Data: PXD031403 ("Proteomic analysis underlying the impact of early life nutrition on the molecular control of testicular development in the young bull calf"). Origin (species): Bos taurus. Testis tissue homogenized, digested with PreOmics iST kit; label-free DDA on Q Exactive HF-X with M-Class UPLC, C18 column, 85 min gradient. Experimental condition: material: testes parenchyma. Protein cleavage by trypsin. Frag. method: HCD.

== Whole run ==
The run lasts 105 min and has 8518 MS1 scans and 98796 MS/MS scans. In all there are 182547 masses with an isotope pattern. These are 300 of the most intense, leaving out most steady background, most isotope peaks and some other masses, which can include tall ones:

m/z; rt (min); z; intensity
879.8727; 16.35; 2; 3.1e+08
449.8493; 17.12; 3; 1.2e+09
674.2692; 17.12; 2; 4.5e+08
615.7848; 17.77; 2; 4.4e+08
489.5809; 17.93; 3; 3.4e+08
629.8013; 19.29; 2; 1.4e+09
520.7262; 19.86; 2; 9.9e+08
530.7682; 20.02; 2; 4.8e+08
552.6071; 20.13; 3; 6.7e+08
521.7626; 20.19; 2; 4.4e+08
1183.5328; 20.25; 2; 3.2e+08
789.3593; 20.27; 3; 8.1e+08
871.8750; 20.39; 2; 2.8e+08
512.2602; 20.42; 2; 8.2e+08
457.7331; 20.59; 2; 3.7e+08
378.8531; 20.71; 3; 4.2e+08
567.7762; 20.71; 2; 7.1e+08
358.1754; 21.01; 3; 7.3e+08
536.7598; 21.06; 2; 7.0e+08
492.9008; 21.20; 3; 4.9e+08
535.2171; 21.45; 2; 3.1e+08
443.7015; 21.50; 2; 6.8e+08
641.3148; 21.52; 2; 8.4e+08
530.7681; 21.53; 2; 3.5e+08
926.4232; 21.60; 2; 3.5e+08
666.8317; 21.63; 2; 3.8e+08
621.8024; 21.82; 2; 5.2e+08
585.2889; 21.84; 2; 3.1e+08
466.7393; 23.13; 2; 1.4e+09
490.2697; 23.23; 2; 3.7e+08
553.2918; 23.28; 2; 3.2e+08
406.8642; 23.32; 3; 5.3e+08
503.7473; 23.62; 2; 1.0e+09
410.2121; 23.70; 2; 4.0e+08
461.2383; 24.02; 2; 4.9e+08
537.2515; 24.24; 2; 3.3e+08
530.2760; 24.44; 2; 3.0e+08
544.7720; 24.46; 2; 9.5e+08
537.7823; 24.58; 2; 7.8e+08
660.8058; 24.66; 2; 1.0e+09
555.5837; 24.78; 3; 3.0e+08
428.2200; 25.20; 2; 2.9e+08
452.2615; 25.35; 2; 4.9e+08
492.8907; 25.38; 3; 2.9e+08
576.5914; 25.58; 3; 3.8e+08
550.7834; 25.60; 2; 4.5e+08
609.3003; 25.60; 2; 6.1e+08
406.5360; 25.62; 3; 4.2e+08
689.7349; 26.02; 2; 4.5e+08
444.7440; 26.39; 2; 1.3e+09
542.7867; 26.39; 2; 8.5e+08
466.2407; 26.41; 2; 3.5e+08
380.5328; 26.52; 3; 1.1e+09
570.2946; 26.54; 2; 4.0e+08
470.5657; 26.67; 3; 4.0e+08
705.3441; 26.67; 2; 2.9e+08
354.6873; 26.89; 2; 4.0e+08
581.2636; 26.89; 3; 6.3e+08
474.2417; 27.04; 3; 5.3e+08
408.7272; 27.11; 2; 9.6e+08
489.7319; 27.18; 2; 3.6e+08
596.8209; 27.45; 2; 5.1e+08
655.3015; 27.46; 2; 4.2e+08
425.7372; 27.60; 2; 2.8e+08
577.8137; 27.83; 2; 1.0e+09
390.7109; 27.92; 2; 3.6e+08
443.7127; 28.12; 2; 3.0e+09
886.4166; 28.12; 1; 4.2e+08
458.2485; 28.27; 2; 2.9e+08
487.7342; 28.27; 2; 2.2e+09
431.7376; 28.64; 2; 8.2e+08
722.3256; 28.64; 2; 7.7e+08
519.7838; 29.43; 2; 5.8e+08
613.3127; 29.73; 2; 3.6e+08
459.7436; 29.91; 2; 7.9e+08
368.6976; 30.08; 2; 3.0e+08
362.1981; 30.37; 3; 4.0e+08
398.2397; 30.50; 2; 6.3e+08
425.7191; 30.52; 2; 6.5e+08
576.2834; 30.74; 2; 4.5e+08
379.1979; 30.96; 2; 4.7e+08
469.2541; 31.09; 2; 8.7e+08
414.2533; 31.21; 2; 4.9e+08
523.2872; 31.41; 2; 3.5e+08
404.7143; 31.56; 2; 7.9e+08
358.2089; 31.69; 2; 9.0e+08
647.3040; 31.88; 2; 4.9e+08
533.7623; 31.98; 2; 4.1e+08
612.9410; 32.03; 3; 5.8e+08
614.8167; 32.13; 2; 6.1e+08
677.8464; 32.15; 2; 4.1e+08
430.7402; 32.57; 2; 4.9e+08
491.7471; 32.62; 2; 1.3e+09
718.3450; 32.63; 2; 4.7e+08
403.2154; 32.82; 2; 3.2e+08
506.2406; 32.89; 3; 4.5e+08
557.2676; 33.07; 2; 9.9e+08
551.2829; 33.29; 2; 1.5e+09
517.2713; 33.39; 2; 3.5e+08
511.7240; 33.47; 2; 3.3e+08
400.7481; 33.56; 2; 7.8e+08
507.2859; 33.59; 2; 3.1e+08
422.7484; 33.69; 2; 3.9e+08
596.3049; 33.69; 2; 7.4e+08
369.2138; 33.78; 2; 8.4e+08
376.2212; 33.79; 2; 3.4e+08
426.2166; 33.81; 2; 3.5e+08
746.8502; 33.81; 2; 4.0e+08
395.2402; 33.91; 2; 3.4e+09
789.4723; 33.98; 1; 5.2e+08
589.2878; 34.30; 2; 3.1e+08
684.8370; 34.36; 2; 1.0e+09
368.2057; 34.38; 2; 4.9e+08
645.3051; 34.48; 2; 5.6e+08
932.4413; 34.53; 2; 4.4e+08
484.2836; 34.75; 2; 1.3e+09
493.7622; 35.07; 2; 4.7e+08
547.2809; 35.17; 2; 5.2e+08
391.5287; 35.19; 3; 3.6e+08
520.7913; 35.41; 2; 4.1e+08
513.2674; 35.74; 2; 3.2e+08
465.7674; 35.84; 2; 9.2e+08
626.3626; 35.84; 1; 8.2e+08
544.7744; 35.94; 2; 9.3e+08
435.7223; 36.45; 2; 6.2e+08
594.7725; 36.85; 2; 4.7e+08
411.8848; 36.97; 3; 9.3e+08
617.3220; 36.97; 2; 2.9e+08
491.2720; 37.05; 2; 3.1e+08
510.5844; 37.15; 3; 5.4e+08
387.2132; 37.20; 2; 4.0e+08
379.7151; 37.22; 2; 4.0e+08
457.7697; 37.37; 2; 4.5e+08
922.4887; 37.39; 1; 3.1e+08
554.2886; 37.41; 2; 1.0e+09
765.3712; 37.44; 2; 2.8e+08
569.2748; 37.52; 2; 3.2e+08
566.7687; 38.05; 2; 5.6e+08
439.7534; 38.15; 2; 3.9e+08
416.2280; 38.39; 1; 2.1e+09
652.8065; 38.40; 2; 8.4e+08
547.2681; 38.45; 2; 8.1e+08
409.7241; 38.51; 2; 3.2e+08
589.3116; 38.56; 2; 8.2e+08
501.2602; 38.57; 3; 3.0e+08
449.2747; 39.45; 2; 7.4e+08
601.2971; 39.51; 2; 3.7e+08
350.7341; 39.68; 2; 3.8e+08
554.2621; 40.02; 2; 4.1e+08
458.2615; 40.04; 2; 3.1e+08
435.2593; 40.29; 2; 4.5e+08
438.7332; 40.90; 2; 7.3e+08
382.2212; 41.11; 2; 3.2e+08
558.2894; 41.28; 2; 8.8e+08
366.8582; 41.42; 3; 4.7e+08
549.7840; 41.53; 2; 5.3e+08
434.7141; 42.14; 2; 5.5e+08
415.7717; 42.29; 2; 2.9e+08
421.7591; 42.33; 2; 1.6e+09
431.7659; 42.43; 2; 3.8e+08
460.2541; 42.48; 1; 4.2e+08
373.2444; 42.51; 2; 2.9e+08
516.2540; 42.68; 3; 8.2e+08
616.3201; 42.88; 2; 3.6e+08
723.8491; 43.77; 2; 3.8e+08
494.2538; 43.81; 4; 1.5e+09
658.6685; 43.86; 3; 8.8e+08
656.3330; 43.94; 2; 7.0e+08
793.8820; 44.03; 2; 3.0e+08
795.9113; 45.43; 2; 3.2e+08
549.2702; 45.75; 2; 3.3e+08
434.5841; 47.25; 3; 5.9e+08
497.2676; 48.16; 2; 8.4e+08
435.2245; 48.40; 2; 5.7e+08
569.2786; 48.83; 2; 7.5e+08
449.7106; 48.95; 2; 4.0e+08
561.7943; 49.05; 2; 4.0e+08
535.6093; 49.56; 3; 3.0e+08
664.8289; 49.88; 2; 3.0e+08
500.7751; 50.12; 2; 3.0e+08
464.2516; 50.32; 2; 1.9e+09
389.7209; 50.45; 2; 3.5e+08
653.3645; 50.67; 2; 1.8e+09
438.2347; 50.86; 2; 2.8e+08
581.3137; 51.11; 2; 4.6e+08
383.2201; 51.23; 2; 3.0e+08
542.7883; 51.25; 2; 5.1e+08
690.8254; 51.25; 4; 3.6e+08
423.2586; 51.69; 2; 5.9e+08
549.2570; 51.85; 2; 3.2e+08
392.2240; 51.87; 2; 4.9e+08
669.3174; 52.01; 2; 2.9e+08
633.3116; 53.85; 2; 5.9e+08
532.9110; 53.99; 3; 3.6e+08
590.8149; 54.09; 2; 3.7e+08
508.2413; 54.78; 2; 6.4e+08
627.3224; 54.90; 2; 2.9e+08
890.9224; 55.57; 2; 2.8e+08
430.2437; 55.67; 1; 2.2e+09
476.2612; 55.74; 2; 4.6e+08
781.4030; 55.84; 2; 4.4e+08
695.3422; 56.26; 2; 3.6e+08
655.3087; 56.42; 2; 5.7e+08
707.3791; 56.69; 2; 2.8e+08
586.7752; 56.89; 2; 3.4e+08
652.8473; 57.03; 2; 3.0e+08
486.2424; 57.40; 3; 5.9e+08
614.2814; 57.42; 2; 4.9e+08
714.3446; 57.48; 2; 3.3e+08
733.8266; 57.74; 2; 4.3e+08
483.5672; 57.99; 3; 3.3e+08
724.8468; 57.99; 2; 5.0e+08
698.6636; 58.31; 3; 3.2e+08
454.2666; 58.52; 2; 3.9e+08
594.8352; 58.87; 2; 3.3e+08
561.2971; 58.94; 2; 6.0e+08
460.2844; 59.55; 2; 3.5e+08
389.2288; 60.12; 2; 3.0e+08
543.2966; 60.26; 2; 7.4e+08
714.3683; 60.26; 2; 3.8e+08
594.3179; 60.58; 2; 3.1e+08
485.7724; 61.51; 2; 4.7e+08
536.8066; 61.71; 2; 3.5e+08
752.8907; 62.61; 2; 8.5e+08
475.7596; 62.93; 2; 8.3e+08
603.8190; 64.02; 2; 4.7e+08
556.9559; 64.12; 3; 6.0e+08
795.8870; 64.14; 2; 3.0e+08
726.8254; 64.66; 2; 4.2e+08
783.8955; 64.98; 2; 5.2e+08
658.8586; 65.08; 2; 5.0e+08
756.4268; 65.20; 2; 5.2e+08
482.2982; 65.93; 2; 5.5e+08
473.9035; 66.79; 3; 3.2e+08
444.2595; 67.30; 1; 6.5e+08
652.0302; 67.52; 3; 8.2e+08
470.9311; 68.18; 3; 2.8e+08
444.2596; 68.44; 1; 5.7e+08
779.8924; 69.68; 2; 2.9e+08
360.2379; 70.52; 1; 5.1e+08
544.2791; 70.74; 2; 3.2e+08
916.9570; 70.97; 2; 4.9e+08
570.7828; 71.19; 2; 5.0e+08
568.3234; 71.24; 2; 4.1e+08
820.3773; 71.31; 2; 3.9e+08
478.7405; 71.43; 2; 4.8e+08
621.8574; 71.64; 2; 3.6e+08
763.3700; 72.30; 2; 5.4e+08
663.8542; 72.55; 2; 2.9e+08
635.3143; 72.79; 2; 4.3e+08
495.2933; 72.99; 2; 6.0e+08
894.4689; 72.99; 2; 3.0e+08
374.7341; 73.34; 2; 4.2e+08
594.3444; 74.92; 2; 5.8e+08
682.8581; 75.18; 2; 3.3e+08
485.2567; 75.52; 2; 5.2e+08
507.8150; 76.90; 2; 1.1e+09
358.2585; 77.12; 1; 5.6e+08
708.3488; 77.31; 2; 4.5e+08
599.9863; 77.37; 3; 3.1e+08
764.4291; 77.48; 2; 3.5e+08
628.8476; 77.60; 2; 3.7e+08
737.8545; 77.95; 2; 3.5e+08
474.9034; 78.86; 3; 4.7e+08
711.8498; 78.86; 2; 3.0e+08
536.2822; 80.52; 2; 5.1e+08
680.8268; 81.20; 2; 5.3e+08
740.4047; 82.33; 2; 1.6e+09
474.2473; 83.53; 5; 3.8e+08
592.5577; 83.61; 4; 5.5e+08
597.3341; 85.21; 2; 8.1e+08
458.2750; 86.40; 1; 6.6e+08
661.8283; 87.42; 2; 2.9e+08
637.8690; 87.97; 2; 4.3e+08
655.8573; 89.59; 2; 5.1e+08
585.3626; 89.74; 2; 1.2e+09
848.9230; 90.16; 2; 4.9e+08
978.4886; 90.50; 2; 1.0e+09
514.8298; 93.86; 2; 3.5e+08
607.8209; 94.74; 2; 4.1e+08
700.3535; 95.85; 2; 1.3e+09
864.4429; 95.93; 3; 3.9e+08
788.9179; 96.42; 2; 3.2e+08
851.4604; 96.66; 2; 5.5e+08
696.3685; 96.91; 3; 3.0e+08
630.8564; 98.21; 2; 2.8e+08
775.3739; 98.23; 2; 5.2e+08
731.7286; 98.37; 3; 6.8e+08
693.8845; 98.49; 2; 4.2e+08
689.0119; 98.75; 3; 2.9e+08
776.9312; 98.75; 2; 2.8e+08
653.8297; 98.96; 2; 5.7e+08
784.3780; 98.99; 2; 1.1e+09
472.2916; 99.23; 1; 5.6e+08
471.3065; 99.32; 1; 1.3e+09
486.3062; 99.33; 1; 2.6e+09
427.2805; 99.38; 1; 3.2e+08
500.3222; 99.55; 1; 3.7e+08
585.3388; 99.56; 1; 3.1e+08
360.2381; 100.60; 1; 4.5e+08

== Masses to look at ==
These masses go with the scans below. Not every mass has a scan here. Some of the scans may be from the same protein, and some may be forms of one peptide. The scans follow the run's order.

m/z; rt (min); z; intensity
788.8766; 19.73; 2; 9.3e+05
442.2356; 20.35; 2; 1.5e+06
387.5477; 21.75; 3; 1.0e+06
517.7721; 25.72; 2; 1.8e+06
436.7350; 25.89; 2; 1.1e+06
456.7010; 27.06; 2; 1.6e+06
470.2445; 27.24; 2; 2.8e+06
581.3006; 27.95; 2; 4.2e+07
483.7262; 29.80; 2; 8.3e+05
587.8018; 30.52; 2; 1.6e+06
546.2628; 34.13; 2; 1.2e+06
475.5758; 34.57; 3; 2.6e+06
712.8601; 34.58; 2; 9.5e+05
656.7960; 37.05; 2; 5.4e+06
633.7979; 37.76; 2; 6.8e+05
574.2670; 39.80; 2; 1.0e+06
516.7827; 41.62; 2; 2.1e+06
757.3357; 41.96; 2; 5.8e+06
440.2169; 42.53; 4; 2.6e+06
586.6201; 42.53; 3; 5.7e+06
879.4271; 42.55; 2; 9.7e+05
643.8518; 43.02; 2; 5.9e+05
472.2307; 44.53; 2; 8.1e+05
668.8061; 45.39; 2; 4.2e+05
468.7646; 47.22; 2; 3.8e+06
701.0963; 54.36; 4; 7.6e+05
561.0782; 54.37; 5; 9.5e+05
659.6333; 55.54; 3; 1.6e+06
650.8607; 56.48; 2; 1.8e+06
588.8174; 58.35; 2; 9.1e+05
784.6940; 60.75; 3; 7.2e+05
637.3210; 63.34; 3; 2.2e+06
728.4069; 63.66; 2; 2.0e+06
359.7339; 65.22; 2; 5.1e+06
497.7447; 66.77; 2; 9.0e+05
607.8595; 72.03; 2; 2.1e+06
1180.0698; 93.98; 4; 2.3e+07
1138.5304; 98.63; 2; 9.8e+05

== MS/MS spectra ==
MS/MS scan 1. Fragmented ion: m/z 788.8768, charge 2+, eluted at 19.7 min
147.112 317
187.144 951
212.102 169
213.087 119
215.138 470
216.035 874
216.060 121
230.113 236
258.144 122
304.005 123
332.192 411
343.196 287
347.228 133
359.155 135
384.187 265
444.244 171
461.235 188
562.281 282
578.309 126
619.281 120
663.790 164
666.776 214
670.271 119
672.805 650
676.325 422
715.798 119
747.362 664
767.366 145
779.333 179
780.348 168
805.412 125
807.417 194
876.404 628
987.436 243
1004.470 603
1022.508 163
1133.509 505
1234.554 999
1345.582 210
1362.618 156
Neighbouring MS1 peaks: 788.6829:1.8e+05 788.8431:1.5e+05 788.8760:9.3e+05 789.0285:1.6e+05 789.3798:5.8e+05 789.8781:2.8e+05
Possible peptides:
1. TLQTEQEANTEGQK, very high, 99%
Protein: A-kinase anchoring protein 9 (AKAP9, A0A3Q1MK49)
Peaks accounted for: y1 147.11; y3 332.19; y4 461.24; y5 562.28; y6 676.33; y7 747.36; y8 876.40; y9 1004.47; y10 1133.51; y11 1234.55; y12 1362.62; b2 215.14; b3 343.20; b4 444.24; y2-NH3 258.14; y9-NH3 987.44; y12-NH3 1345.58; y12-H2O(2+) 672.81; a2 187.14; QT-H2O internal 212.10; QT internal 230.11; QTE internal 359.16

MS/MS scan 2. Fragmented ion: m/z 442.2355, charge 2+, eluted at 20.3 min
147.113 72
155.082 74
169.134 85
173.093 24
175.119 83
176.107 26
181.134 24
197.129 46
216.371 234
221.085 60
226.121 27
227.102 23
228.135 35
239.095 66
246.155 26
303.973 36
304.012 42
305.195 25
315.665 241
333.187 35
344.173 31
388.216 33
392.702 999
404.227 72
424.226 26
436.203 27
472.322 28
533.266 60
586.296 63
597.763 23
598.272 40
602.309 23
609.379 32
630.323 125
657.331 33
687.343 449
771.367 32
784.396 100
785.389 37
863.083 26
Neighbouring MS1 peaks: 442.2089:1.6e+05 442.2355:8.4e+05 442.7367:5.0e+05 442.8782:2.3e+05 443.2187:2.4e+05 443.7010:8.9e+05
Possible peptides:
1. VPGPEAASR, very high, 99%
Protein: C11H9ORF142 protein (PAXX, A6QQL6)
Peaks accounted for: y1 175.12; y3 333.19; y4 404.23; y5 533.27; y6 630.32; y6(2+) 315.67; y7 687.34; y7(2+) 344.17; y8 784.40; y8(2+) 392.70; b2 197.13; a2 169.13; PG internal 155.08; PE internal 227.10

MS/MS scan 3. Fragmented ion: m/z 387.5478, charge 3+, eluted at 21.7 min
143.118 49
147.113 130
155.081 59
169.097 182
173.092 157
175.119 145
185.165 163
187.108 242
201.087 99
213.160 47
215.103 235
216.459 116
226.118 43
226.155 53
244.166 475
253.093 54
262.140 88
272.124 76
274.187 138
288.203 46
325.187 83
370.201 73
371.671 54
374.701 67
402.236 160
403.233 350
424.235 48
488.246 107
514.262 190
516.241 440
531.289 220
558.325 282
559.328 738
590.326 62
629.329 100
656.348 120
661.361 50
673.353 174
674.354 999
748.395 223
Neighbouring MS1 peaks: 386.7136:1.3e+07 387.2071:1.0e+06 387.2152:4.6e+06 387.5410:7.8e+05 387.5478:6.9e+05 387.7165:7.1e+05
Possible peptides:
1. AEIVSASEARK, high, 90%
Protein: A-kinase anchoring protein 9 (AKAP9, A0A3Q1MK49)
Peaks accounted for: y1 147.11; y5 590.33; y6 661.36; y7 748.40; y7(2+) 374.70; y8(2+) 424.24; b2 201.09; a2 173.09
Probable second peptide in the scan: VDGVSAPK [z=2] - b2 215.10; y2 244.17; b3 272.12; y4 402.24; y6 558.33; y7 673.35

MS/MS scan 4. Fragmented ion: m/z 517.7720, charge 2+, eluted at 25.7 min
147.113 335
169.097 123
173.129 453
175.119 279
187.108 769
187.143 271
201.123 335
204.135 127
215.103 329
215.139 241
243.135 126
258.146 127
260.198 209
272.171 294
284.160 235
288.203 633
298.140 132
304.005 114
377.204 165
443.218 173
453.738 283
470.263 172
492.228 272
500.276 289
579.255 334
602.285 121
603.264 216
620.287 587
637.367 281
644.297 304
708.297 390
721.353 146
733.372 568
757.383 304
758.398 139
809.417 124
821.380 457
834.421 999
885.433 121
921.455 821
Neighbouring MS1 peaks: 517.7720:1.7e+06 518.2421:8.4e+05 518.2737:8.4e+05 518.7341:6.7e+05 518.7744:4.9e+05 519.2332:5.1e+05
Possible peptides:
1. LSTLQDTEK, very high, 99%
Protein: A-kinase anchoring protein 9 (AKAP9, A0A3Q1MK49)
Peaks accounted for: y1 147.11; y3 377.20; y4 492.23; y5 620.29; y6 733.37; y7 834.42; y8 921.46; b2 201.12; y2-H2O 258.15; y5-NH3 603.26; b3-H2O 284.16; a2 173.13; TL-CO internal 187.14; TL internal 215.14

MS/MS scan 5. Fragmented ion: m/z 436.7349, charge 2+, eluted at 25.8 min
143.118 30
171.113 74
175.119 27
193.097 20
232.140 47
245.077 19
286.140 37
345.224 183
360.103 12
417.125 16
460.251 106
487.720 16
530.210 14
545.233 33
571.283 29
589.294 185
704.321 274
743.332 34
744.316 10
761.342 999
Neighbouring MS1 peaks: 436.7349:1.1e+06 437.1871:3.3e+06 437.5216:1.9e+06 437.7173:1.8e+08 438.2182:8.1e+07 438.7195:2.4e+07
Possible peptides:
1. HFGAIEAK, low, 60%
Protein: A-kinase anchoring protein 9 (AKAP9, A0A3Q1MK49), if the peptide is right
Peaks accounted for: no ion series assigned
Probable second peptide in the scan: IGDEDIGR [z=2] - b2 171.11; y1 175.12; y2 232.14; b3 286.14; y3 345.22; y4 460.25; b5 530.21; y5 589.29; y6 704.32; y7 761.34

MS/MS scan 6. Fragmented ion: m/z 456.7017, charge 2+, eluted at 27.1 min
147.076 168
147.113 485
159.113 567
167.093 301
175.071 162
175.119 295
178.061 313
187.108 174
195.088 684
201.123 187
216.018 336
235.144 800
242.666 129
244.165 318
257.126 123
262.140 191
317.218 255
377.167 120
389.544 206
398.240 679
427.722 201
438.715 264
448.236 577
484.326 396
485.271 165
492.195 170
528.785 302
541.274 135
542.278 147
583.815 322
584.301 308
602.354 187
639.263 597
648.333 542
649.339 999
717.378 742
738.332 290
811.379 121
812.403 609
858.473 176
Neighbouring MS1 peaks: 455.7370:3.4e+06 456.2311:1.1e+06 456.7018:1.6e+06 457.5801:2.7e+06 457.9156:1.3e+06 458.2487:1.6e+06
Possible peptides:
1. SSVFDDDK, very high, 99%
Protein: A-kinase anchoring protein 9 (AKAP9, A0A3Q1MK49)
Peaks accounted for: y1 147.11; y2 262.14; y3 377.17; y4 492.20; y5 639.26; y6 738.33; b2 175.07; a2 147.08

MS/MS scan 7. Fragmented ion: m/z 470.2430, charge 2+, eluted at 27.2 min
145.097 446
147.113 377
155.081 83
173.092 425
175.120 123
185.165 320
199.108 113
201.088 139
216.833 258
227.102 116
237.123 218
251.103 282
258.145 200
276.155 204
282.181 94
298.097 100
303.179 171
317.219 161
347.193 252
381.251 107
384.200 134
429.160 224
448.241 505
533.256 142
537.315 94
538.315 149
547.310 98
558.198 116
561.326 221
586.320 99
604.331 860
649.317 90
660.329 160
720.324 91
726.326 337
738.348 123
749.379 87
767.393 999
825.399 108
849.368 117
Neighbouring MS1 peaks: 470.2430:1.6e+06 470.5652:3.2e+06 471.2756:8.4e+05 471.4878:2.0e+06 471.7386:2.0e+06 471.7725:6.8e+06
Possible peptides:
1. ATYGTEGLK, very high, 99%
Protein: A-kinase anchoring protein 9 (AKAP9, A0A3Q1MK49)
Peaks accounted for: y1 147.11; y3 317.22; y5 547.31; y6 604.33; y7 767.39; y7(2+) 384.20; b2 173.09; y6-H2O 586.32; y7-H2O 749.38; b2-H2O 155.08; a2 145.10
Probable second peptide in the scan: YKPESDELTAEK [z=3] - y2 276.16; y3 347.19; y4 448.24; y5 561.33; b6 720.32; b7 849.37

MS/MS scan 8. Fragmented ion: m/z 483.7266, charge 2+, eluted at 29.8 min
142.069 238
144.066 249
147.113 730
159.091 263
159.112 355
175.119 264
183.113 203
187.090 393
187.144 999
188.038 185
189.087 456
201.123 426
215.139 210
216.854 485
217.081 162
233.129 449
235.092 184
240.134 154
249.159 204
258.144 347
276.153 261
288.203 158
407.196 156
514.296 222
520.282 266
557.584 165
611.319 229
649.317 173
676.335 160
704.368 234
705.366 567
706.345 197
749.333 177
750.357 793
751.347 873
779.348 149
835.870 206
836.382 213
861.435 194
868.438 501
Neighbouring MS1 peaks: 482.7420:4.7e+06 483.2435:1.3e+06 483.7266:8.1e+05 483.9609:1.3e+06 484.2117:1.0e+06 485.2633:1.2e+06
Possible peptides:
1. DTTELMEK, very high, 99%
Protein: A-kinase anchoring protein 9 (AKAP9, A0A3Q1MK49)
Peaks accounted for: y1 147.11; y2 276.15; y3 407.20; y4 520.28; y5 649.32; y6 750.36; b2 217.08; y2-H2O 258.14; a2 189.09

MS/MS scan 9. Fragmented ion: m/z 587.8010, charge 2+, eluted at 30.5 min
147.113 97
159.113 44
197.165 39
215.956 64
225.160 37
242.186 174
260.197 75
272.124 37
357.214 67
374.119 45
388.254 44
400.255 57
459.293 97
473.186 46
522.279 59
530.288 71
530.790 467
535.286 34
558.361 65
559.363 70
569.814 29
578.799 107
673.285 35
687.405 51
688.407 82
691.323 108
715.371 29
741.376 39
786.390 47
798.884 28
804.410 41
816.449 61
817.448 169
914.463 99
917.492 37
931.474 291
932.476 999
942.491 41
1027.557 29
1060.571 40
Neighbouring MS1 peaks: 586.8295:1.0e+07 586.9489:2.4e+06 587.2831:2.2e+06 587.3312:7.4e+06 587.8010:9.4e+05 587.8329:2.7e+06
Possible peptides:
1. QELISAQEEK, high, 90%
Protein: A-kinase anchoring protein 9 (AKAP9, A0A3Q1MK49)
Peaks accounted for: y1 147.11; y6 691.32; y7 804.41; y8 917.49; y7-H2O 786.39; p-H2O(2+) 578.80

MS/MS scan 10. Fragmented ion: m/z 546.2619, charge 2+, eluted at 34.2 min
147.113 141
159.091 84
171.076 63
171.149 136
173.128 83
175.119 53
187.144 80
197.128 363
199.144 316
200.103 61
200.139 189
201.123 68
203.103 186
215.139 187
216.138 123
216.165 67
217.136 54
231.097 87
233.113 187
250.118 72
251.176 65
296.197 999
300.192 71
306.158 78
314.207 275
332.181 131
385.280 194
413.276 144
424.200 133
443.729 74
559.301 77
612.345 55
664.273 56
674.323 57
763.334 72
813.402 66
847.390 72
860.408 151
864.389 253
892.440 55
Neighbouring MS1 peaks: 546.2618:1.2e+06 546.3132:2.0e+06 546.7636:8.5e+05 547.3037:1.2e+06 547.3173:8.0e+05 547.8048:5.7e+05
Possible peptides:
1. NITVENDMR, high, 90%
Protein: Ashwin (A2VDP0)
Peaks accounted for: y1 175.12; y2 306.16; y5 664.27; y6 763.33; y7 864.39; a2 200.14

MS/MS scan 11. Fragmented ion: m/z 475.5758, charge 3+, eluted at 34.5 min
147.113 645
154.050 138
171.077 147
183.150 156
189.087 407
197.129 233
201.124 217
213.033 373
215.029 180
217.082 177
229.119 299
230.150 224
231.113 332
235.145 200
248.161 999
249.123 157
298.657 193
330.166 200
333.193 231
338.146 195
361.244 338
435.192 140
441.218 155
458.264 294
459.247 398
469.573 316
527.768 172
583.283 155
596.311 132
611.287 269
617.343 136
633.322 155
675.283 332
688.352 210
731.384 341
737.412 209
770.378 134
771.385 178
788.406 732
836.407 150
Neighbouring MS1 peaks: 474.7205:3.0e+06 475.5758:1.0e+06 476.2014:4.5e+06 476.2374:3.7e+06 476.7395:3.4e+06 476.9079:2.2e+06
Possible peptides:
1. QLEGQVHELESR, high, 90%
Protein: A-kinase anchoring protein 9 (AKAP9, A0A3Q1MK49)
Peaks accounted for: y5 633.32; y6 770.38; y9(2+) 527.77; y10-H2O(2+) 583.28; p-H2O(3+) 469.57

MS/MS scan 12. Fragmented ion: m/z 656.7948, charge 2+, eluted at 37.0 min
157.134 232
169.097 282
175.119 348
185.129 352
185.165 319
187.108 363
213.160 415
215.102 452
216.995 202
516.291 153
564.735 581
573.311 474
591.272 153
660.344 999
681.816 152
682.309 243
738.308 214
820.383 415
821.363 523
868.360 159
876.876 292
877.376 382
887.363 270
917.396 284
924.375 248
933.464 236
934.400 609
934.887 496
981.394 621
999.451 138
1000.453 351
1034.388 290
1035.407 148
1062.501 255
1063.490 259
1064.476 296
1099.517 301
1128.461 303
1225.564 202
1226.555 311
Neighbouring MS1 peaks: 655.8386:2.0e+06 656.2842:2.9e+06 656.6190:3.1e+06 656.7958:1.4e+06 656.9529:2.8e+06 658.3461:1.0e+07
Possible peptides:
1. IAFGGEM[Oxidation]DEATR, very high, 99%
Protein: Aldehyde dehydrogenase (ALDH3A2, A0A3Q1LV44)
Peaks accounted for: y1 175.12; y5 591.27; y6 738.31; y8 924.38; y9 981.39; y10 1128.46; y10(2+) 564.74; b2 185.13; y9-CH4SO 917.40; a2 157.13

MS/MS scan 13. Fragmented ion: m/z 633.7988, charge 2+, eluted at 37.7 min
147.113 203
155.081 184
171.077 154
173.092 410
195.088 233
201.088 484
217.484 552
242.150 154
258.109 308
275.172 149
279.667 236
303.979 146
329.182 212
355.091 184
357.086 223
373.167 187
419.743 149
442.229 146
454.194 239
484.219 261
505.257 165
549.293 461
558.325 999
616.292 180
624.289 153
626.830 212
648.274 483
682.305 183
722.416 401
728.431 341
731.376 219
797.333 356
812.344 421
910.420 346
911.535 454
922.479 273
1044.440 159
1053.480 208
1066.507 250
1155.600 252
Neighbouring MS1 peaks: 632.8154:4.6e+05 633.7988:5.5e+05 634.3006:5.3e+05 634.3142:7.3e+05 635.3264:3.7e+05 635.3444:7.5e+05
Possible peptides:
1. AEGVIDGYADEK, very high, 99%
Protein: A-kinase anchoring protein 9 (AKAP9, A0A3Q1MK49)
Peaks accounted for: y1 147.11; y6 682.31; y7 797.33; y8 910.42; y10 1066.51; b2 201.09; b3 258.11; a2 173.09

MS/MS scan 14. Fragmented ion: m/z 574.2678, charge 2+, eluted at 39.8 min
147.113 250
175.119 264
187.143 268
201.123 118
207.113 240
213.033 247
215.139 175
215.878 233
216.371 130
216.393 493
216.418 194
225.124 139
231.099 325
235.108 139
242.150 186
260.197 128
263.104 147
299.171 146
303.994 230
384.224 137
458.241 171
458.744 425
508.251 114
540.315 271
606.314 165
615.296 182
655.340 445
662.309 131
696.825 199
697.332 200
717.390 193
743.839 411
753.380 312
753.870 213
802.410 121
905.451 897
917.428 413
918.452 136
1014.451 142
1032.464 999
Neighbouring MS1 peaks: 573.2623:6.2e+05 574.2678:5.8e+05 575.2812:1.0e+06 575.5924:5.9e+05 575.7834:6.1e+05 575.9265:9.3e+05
Possible peptides:
1. KPASGVDFDDP, very high, 99%
Protein: C11H9ORF142 protein (PAXX, A6QQL6)
Peaks accounted for: y2 231.10; b4 384.22; b6 540.32; b7 655.34; b8 802.41; b9 917.43; b10 1032.46; b10-H2O 1014.45

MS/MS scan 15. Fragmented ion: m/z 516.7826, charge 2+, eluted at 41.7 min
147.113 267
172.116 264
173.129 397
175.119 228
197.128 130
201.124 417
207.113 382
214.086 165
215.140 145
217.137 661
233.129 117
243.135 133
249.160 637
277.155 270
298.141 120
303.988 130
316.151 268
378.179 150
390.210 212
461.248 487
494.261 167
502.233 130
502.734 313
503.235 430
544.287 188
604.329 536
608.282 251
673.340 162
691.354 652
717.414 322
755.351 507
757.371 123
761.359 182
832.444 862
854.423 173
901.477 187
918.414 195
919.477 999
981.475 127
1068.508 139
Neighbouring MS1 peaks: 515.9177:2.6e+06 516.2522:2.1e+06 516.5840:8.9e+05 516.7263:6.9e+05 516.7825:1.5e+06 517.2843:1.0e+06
Possible peptides:
1. LSDLSEQLK, very high, 99%
Protein: A-kinase anchoring protein 9 (AKAP9, A0A3Q1MK49)
Peaks accounted for: y1 147.11; y5 604.33; y6 717.41; y7 832.44; y8 919.48; b2 201.12; b3 316.15; b3-H2O 298.14; a2 173.13
Probable second peptide in the scan: IYFM[Oxidation]AGASR [z=2] - y1 175.12; b2 277.16; y4 390.21; y5 461.25; y6 608.28; y7 755.35; y8 918.41

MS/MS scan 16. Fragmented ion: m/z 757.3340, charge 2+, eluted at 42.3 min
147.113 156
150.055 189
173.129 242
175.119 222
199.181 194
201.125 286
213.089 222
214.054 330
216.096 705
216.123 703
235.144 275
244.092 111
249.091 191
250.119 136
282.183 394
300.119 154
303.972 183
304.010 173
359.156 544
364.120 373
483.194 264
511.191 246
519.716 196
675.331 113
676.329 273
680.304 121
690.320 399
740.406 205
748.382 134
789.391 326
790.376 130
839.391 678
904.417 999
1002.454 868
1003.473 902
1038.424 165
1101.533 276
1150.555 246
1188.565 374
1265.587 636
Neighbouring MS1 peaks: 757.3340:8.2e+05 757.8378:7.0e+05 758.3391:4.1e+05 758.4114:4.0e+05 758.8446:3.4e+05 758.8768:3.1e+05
Possible peptides:
1. TM[Oxidation]DFVDVNESNAR, very high, 99%
Protein: Glutamine amidotransferase-like class 1 domain-containing protein 1 (GATD1, Q29RZ1)
Peaks accounted for: y1 175.12; y6 690.32; y7 789.39; y8 904.42; y9 1003.47; y10 1150.56; y11 1265.59; b2 249.09; b3 364.12; b4 511.19; b3-CH4SO 300.12; a4 483.19

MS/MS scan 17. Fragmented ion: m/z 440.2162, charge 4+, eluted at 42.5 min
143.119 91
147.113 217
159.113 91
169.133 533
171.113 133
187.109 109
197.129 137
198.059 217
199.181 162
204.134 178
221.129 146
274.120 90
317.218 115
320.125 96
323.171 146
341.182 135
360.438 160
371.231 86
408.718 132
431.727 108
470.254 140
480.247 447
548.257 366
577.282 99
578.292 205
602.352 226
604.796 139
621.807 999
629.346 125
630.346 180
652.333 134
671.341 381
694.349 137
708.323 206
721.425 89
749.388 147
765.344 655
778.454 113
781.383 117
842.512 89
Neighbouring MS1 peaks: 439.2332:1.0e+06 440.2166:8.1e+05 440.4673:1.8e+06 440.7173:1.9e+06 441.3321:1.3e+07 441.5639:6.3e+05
Possible peptides:
1. DGFPVSSEAERHELGK, very high, 99%
Protein: Endoplasmic reticulum-Golgi intermediate compartment protein 3 (ERGIC3, Q5EAE0)
Peaks accounted for: y1 147.11; y2 204.13; y3 317.22; y3(2+) 159.11; y8(2+) 470.25; y10(2+) 578.29; y11(2+) 621.81; y12(2+) 671.34; y13(3+) 480.25; y13(4+) 360.44; b3 320.13; y2-NH3 187.11

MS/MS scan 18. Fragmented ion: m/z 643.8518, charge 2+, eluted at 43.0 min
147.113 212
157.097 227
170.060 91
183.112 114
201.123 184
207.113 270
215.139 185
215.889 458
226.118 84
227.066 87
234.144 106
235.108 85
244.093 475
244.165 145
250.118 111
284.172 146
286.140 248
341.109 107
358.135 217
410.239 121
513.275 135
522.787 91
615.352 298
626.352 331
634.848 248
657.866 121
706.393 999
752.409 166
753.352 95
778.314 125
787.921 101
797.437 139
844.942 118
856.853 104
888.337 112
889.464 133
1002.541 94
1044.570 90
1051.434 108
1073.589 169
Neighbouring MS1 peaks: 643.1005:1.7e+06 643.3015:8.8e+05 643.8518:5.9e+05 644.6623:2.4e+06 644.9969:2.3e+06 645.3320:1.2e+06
Possible peptides:
1. EIEILRQEEK, low, 60%
Protein: A-kinase anchoring protein 9 (AKAP9, A0A3Q1MK49), if the peptide is right
Peaks accounted for: y1 147.11; y8 1044.57; y8(2+) 522.79; a2 215.14; p-H2O(2+) 634.85

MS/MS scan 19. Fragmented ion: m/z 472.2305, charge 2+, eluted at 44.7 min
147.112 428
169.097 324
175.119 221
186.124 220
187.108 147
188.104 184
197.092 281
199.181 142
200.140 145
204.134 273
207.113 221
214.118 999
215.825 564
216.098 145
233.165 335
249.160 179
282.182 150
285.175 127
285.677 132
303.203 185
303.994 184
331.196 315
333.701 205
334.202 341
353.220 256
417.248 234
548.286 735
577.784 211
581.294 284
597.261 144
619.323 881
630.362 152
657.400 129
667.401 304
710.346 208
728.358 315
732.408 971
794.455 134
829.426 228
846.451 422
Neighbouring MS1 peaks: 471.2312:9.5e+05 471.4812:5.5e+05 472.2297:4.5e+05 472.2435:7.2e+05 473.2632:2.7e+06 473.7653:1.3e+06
Possible peptides:
1. NTFSFAEK, high, 90%
Protein: A-kinase anchoring protein 9 (AKAP9, A0A3Q1MK49)
Peaks accounted for: y1 147.11; y5 581.29; y6 728.36; b2 216.10; b5 597.26; y6-H2O 710.35; a2 188.10

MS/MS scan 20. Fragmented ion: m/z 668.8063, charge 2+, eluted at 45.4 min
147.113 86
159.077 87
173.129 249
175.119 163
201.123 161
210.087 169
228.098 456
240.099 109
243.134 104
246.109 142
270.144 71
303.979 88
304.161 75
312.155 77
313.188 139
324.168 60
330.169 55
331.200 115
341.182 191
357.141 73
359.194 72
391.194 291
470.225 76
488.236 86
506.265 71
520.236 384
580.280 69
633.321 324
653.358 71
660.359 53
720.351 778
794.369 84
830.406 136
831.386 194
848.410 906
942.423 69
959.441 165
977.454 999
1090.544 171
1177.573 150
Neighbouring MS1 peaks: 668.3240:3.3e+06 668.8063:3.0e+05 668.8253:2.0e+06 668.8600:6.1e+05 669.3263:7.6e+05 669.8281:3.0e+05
Possible peptides:
1. EQLGDSSNPFKD, low, 60%
Protein: N-acetylglucosamine-1-phosphodiester alpha-N-acetylglucosaminidase (NAGPA, P68827), if the peptide is right
Peaks accounted for: y4 506.27; y7 794.37; y3-H2O 391.19; b2-H2O 240.10
Probable second peptide in the scan: ASSLEQSLESER [z=2] - b2 159.08; y1 175.12; b3 246.11; y2 304.16; b4 359.19; b5 488.24; y4 520.24; y5 633.32; y6 720.35; y7 848.41; y8 977.45; y9 1090.54; y10 1177.57

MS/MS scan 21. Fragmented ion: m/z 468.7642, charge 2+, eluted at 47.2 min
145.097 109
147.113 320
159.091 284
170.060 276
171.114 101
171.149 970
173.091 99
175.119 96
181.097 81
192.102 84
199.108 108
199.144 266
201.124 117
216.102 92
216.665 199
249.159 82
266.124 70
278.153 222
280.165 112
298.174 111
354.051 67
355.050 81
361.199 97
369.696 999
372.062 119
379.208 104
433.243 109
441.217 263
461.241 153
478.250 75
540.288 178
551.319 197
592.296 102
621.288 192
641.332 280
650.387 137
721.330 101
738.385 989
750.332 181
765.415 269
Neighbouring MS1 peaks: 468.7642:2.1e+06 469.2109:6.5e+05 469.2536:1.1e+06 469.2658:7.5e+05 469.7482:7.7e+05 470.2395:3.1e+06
Possible peptides:
1. VVPTVYMK, very high, 99%
Protein: Endoplasmic reticulum-Golgi intermediate compartment protein 3 (ERGIC3, Q5EAE0)
Peaks accounted for: y1 147.11; y2 278.15; y3 441.22; y4 540.29; y5 641.33; y6 738.39; y6(2+) 369.70; b2 199.14; a2 171.15; PT-CO internal 171.11; PT-H2O internal 181.10; PT internal 199.11; TV internal 201.12; VPT-H2O internal 280.17; VPT internal 298.17; PTVY internal 461.24

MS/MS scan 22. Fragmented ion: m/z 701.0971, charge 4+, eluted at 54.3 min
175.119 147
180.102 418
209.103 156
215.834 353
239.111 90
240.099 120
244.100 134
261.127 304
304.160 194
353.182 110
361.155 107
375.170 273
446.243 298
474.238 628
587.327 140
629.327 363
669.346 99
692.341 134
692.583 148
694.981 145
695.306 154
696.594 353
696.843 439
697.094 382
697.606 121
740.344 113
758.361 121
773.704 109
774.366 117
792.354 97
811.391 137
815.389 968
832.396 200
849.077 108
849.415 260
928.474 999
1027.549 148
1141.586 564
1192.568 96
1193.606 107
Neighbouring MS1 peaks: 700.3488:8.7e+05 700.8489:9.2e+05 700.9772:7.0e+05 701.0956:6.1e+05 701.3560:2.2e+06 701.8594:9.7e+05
Possible peptides:
1. QQILTHQQQLEEQDHLLEDYHR, high, 90%
Protein: A-kinase anchoring protein 9 (AKAP9, A0A3Q1MK49)
Peaks accounted for: y1 175.12; y6 832.40; y12(2+) 792.35; y18(3+) 773.70; y19(3+) 811.39; y20(3+) 849.08; b2-H2O 239.11; b2-NH3 240.10; b3-NH3 353.18; p-H2O(4+) 696.59; p-NH3(4+) 696.84; p-NH3(4+) iso1 697.09; y20(3+) iso1 849.42
Probable second peptide in the scan: IM[Oxidation]NVIGEPIDER [z=2] - b2 261.13; y2 304.16; b3 375.17; b4 474.24; y5 629.33; y7 815.39; y8 928.47; y9 1027.55; y10 1141.59

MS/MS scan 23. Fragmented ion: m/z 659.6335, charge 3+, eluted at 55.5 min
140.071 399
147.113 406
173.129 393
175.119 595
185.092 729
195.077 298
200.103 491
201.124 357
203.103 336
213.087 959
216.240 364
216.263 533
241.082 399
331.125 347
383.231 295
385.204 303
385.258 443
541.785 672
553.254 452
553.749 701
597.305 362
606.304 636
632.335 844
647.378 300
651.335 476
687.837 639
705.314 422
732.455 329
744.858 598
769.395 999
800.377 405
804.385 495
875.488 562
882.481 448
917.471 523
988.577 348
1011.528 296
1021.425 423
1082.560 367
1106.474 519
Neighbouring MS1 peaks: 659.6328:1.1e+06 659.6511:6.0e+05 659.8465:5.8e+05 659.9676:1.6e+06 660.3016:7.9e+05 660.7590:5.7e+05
Possible peptides:
1. ETEENYEAEIHSLQER, very high, 99%
Protein: A-kinase anchoring protein 9 (AKAP9, A0A3Q1MK49)
Peaks accounted for: y1 175.12; y5 632.34; y6 769.40; y6(2+) 385.20; y7 882.48; y8 1011.53; y9 1082.56; y9(2+) 541.79; y10(2+) 606.30; y11(2+) 687.84; y12(2+) 744.86; y10-H2O(2+) 597.31; y13-H2O(2+) 800.38; b2-H2O 213.09; a2 203.10; SL-CO internal 173.13; SL internal 201.12

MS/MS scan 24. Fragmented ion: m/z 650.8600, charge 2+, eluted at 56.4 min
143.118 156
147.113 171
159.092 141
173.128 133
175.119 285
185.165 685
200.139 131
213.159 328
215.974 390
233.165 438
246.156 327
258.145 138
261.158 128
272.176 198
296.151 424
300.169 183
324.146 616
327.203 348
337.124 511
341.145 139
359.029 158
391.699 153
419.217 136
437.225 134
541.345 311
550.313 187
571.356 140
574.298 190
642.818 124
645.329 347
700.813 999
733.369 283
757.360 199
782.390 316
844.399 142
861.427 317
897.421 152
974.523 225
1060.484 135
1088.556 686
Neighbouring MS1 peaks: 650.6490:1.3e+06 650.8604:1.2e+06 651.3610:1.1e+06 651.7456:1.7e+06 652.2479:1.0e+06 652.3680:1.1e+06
Possible peptides:
1. IVNLQNTLEEK, very high, 99%
Protein: A-kinase anchoring protein 9 (AKAP9, A0A3Q1MK49)
Peaks accounted for: y1 147.11; y6 733.37; y7 861.43; y8 974.52; y9 1088.56; b2 213.16; b3 327.20; y2-H2O 258.15; y7-NH3 844.40; a2 185.17
Probable second peptide in the scan: HWILPQDYDHAQAEAR [z=3] - y1 175.12; y2 246.16; b2 324.15; b4 550.31; y6 645.33; y7 782.39; y8 897.42; y9 1060.48

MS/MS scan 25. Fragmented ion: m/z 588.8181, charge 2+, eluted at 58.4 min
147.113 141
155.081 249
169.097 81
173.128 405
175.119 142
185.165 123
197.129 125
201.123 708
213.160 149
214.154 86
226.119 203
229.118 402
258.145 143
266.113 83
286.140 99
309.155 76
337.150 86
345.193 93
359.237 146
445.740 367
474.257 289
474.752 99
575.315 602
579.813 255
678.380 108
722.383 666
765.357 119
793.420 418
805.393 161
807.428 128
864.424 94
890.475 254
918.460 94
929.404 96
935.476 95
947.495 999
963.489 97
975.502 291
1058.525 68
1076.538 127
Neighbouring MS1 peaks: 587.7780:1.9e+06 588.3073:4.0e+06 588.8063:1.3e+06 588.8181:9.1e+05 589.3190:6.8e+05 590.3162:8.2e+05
Possible peptides:
1. QLQEFEAAIK, high, 90%
Protein: A-kinase anchoring protein 9 (AKAP9, A0A3Q1MK49)
Peaks accounted for: y1 147.11; y6 678.38; y7 807.43; y8 935.48; y8-NH3 918.46; a2 214.15; p-H2O(2+) 579.81

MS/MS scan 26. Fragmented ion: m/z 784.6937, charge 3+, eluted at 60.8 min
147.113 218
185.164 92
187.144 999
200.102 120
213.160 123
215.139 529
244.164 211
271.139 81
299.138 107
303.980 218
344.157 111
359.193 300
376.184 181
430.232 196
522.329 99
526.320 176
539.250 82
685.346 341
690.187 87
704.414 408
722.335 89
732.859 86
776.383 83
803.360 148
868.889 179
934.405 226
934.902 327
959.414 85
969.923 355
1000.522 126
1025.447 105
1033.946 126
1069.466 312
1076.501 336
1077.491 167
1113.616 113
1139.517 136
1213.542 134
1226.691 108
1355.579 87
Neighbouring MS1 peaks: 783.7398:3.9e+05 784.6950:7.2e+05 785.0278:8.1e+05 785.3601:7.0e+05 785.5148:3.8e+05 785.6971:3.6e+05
Possible peptides:
1. TLAQAMMYTQHPEQYEAPDK, very high, 99%
Protein: Transportin 2 (TNPO2, A0A3Q1MEC9)
Peaks accounted for: y1 147.11; y3 359.19; y4 430.23; y6 722.34; y9 1076.50; y10 1213.54; y13(2+) 803.36; y14(2+) 868.89; y15(2+) 934.41; y16(2+) 969.92; y17(2+) 1033.95; y18(2+) 1069.47; b2 215.14; b10 1139.52; y5-H2O(2+) 271.14; y17-NH3(2+) 1025.45; a2 187.14; AQ internal 200.10; y15(2+) iso1 934.90

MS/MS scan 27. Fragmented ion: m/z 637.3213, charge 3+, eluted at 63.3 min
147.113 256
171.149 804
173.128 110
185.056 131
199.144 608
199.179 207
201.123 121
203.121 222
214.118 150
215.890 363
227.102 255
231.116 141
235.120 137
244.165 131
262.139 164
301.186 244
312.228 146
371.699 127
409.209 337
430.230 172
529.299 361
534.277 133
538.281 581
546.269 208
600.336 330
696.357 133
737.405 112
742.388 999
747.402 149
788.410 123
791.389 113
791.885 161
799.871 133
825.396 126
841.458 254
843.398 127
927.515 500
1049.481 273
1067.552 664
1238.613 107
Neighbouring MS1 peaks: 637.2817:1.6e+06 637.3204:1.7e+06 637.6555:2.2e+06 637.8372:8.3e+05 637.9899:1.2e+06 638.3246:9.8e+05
Possible peptides:
1. VVIAC[Carbamidomethyl]EGNPEVPVHFDK, very high, 99%
Protein: Ribonuclease 4 (RNASE4, P15467)
Peaks accounted for: y1 147.11; y2 262.14; y3 409.21; y4 546.27; y6 742.39; y6(2+) 371.70; y7 841.46; y9 1067.55; y9(2+) 534.28; y11 1238.61; y14(2+) 799.87; b2 199.14; b3 312.23; b8 843.40; b8-H2O 825.40; a2 171.15; PE internal 227.10

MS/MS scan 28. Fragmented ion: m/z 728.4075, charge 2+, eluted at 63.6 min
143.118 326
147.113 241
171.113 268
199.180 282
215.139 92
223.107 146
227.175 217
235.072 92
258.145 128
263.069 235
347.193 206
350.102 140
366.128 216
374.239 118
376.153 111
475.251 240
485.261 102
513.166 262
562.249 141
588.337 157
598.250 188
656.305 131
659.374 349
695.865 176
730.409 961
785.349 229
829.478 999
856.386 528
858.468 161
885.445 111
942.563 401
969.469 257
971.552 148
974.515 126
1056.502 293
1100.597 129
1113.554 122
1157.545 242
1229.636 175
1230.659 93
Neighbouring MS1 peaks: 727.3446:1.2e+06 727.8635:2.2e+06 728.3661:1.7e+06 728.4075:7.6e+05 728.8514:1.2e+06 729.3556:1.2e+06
Possible peptides:
1. LLEELQEQVVQK, very high, 99%
Protein: A-kinase anchoring protein 9 (AKAP9, A0A3Q1MK49)
Peaks accounted for: y1 147.11; y3 374.24; y6 730.41; y7 858.47; y8 971.55; y9 1100.60; y10 1229.64; b2 227.18; b4 485.26; y2-NH3 258.15; a2 199.18
Probable second peptide in the scan: YSDM[Oxidation]IVAAIQAEK [z=2] - y3 347.19; b3 366.13; y4 475.25; b4 513.17; y5 588.34; y6 659.37; y8 829.48; y9 942.56

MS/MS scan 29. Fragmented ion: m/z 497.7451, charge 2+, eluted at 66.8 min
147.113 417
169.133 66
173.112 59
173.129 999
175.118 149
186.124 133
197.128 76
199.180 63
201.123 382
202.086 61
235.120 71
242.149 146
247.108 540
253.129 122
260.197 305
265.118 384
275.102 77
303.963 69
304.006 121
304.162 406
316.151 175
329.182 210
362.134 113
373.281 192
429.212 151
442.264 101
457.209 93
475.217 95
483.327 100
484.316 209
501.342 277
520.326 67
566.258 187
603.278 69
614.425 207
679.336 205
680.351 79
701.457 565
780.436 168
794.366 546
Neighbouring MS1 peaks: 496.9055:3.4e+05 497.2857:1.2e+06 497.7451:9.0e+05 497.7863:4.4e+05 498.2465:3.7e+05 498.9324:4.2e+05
Possible peptides:
1. SLDIFDER, very high, 99%
Protein: Cyclin Y like 1 (CCNYL1, E1BBI6)
Peaks accounted for: y1 175.12; y2 304.16; y4 566.26; y5 679.34; y6 794.37; b2 201.12; b3 316.15; a2 173.13

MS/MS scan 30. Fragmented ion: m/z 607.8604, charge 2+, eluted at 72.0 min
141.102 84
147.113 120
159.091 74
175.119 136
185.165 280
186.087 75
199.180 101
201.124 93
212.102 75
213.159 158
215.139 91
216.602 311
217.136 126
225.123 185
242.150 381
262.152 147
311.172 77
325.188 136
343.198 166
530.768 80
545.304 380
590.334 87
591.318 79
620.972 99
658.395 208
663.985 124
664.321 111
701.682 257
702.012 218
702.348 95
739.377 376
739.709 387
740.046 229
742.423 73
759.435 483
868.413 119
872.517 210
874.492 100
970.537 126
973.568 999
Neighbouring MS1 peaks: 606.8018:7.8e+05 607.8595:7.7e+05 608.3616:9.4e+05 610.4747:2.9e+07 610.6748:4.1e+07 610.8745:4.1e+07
Possible peptides:
1. LQTLTLGLAER, very high, 99%
Protein: C11H9ORF142 protein (PAXX, A6QQL6)
Peaks accounted for: y1 175.12; y5 545.30; y7 759.44; y8 872.52; y9 973.57; b2 242.15; b3 343.20; b2-NH3 225.12; b3-H2O 325.19; TL internal 215.14

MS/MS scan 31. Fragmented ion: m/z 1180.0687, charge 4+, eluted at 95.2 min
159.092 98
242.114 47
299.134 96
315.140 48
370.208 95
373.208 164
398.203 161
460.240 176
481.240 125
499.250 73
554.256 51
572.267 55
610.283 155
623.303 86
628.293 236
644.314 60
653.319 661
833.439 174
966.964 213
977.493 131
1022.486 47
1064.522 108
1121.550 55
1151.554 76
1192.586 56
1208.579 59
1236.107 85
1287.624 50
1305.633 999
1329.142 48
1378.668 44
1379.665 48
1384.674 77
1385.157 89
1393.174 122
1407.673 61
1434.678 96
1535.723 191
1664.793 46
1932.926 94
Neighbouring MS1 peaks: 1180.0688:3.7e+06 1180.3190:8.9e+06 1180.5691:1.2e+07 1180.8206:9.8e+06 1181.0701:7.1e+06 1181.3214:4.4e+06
Possible peptides: unidentified

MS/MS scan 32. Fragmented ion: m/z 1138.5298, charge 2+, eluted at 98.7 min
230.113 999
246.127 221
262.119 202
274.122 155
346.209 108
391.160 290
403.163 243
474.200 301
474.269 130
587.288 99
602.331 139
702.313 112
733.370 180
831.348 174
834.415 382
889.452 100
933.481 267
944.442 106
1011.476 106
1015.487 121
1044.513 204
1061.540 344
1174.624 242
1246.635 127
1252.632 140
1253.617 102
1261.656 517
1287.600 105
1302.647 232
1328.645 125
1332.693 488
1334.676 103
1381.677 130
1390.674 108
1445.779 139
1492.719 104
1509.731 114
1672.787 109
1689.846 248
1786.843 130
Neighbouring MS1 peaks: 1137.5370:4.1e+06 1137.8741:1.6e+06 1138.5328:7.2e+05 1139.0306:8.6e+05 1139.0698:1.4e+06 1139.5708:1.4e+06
Possible peptides:
1. NFEVNYQELQEDYAC[Carbamidomethyl]LLK, high, 90%
Protein: A-kinase anchoring protein 9 (AKAP9, A0A3Q1MK49)
Peaks accounted for: y8 1011.48; y10 1252.63; y11 1381.68; y12 1509.73; y13 1672.79; y14 1786.84; b2 262.12; b3 391.16; y12-NH3 1492.72

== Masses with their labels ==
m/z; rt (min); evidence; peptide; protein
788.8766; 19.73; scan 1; TLQTEQEANTEGQK; AKAP9
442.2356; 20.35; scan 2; VPGPEAASR; PAXX
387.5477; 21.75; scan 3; AEIVSASEARK; AKAP9
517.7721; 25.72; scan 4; LSTLQDTEK; AKAP9
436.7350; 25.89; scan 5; HFGAIEAK (uncertain); AKAP9, if the peptide is right
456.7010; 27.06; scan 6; SSVFDDDK; AKAP9
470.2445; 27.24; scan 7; ATYGTEGLK; AKAP9
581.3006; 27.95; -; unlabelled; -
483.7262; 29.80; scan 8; DTTELMEK; AKAP9
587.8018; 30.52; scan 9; QELISAQEEK; AKAP9
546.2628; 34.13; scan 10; NITVENDMR; Ashwin (A2VDP0)
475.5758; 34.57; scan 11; QLEGQVHELESR; AKAP9
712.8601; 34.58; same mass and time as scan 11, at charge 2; QLEGQVHELESR; AKAP9
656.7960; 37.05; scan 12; IAFGGEM[Oxidation]DEATR; ALDH3A2
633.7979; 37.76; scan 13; AEGVIDGYADEK; AKAP9
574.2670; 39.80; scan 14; KPASGVDFDDP; PAXX
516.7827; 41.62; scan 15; LSDLSEQLK; AKAP9
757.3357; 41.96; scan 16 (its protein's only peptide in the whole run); TM[Oxidation]DFVDVNESNAR; GATD1 (rests on one peptide)
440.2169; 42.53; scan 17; DGFPVSSEAERHELGK; ERGIC3
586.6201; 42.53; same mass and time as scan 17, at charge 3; DGFPVSSEAERHELGK; ERGIC3
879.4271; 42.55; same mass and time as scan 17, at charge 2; DGFPVSSEAERHELGK; ERGIC3
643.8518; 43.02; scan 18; EIEILRQEEK (uncertain); AKAP9, if the peptide is right
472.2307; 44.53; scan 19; NTFSFAEK; AKAP9
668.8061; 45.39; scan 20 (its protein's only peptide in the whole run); EQLGDSSNPFKD (uncertain); NAGPA, if the peptide is right (rests on one peptide)
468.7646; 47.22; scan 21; VVPTVYMK; ERGIC3
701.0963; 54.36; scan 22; QQILTHQQQLEEQDHLLEDYHR; AKAP9
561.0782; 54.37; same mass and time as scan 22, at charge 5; QQILTHQQQLEEQDHLLEDYHR; AKAP9
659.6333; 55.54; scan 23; ETEENYEAEIHSLQER; AKAP9
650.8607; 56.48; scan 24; IVNLQNTLEEK; AKAP9
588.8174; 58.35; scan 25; QLQEFEAAIK; AKAP9
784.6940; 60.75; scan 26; TLAQAMMYTQHPEQYEAPDK; TNPO2
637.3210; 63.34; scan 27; VVIAC[Carbamidomethyl]EGNPEVPVHFDK; RNASE4
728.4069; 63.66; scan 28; LLEELQEQVVQK; AKAP9
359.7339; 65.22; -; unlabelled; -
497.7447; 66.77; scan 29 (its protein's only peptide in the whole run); SLDIFDER; CCNYL1 (rests on one peptide)
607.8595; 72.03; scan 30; LQTLTLGLAER; PAXX
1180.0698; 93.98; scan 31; unlabelled; -
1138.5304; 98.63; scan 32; NFEVNYQELQEDYAC[Carbamidomethyl]LLK; AKAP9

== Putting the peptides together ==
- Scans 1, 3, 4, 6, 7, 8, 9, 11, 13, 15, 19, 22, 23, 24, 25, 28 and 32: 17 peptides of A-kinase anchoring protein 9 (AKAP9, A0A3Q1MK49). These scans cover residues 337-355, 422-443, 511-522, 726-736, 1001-1026, 1068-1075, 1091-1098, 1113-1121, 1299-1308, 1475-1483, 1486-1497, 1507-1522, 2062-2073, 2682-2692 and 3534-3547 of its 4049 residues. Scans 5 and 18 may belong here too.
- Scans 2, 14 and 30: 3 peptides of C11H9ORF142 protein (PAXX, A6QQL6). These scans cover residues 80-99 and 164-174 of its 174 residues.
- Scans 17 and 21: 2 peptides of Endoplasmic reticulum-Golgi intermediate compartment protein 3 (ERGIC3, Q5EAE0). These scans cover residues 111-126 and 282-289 of its 383 residues.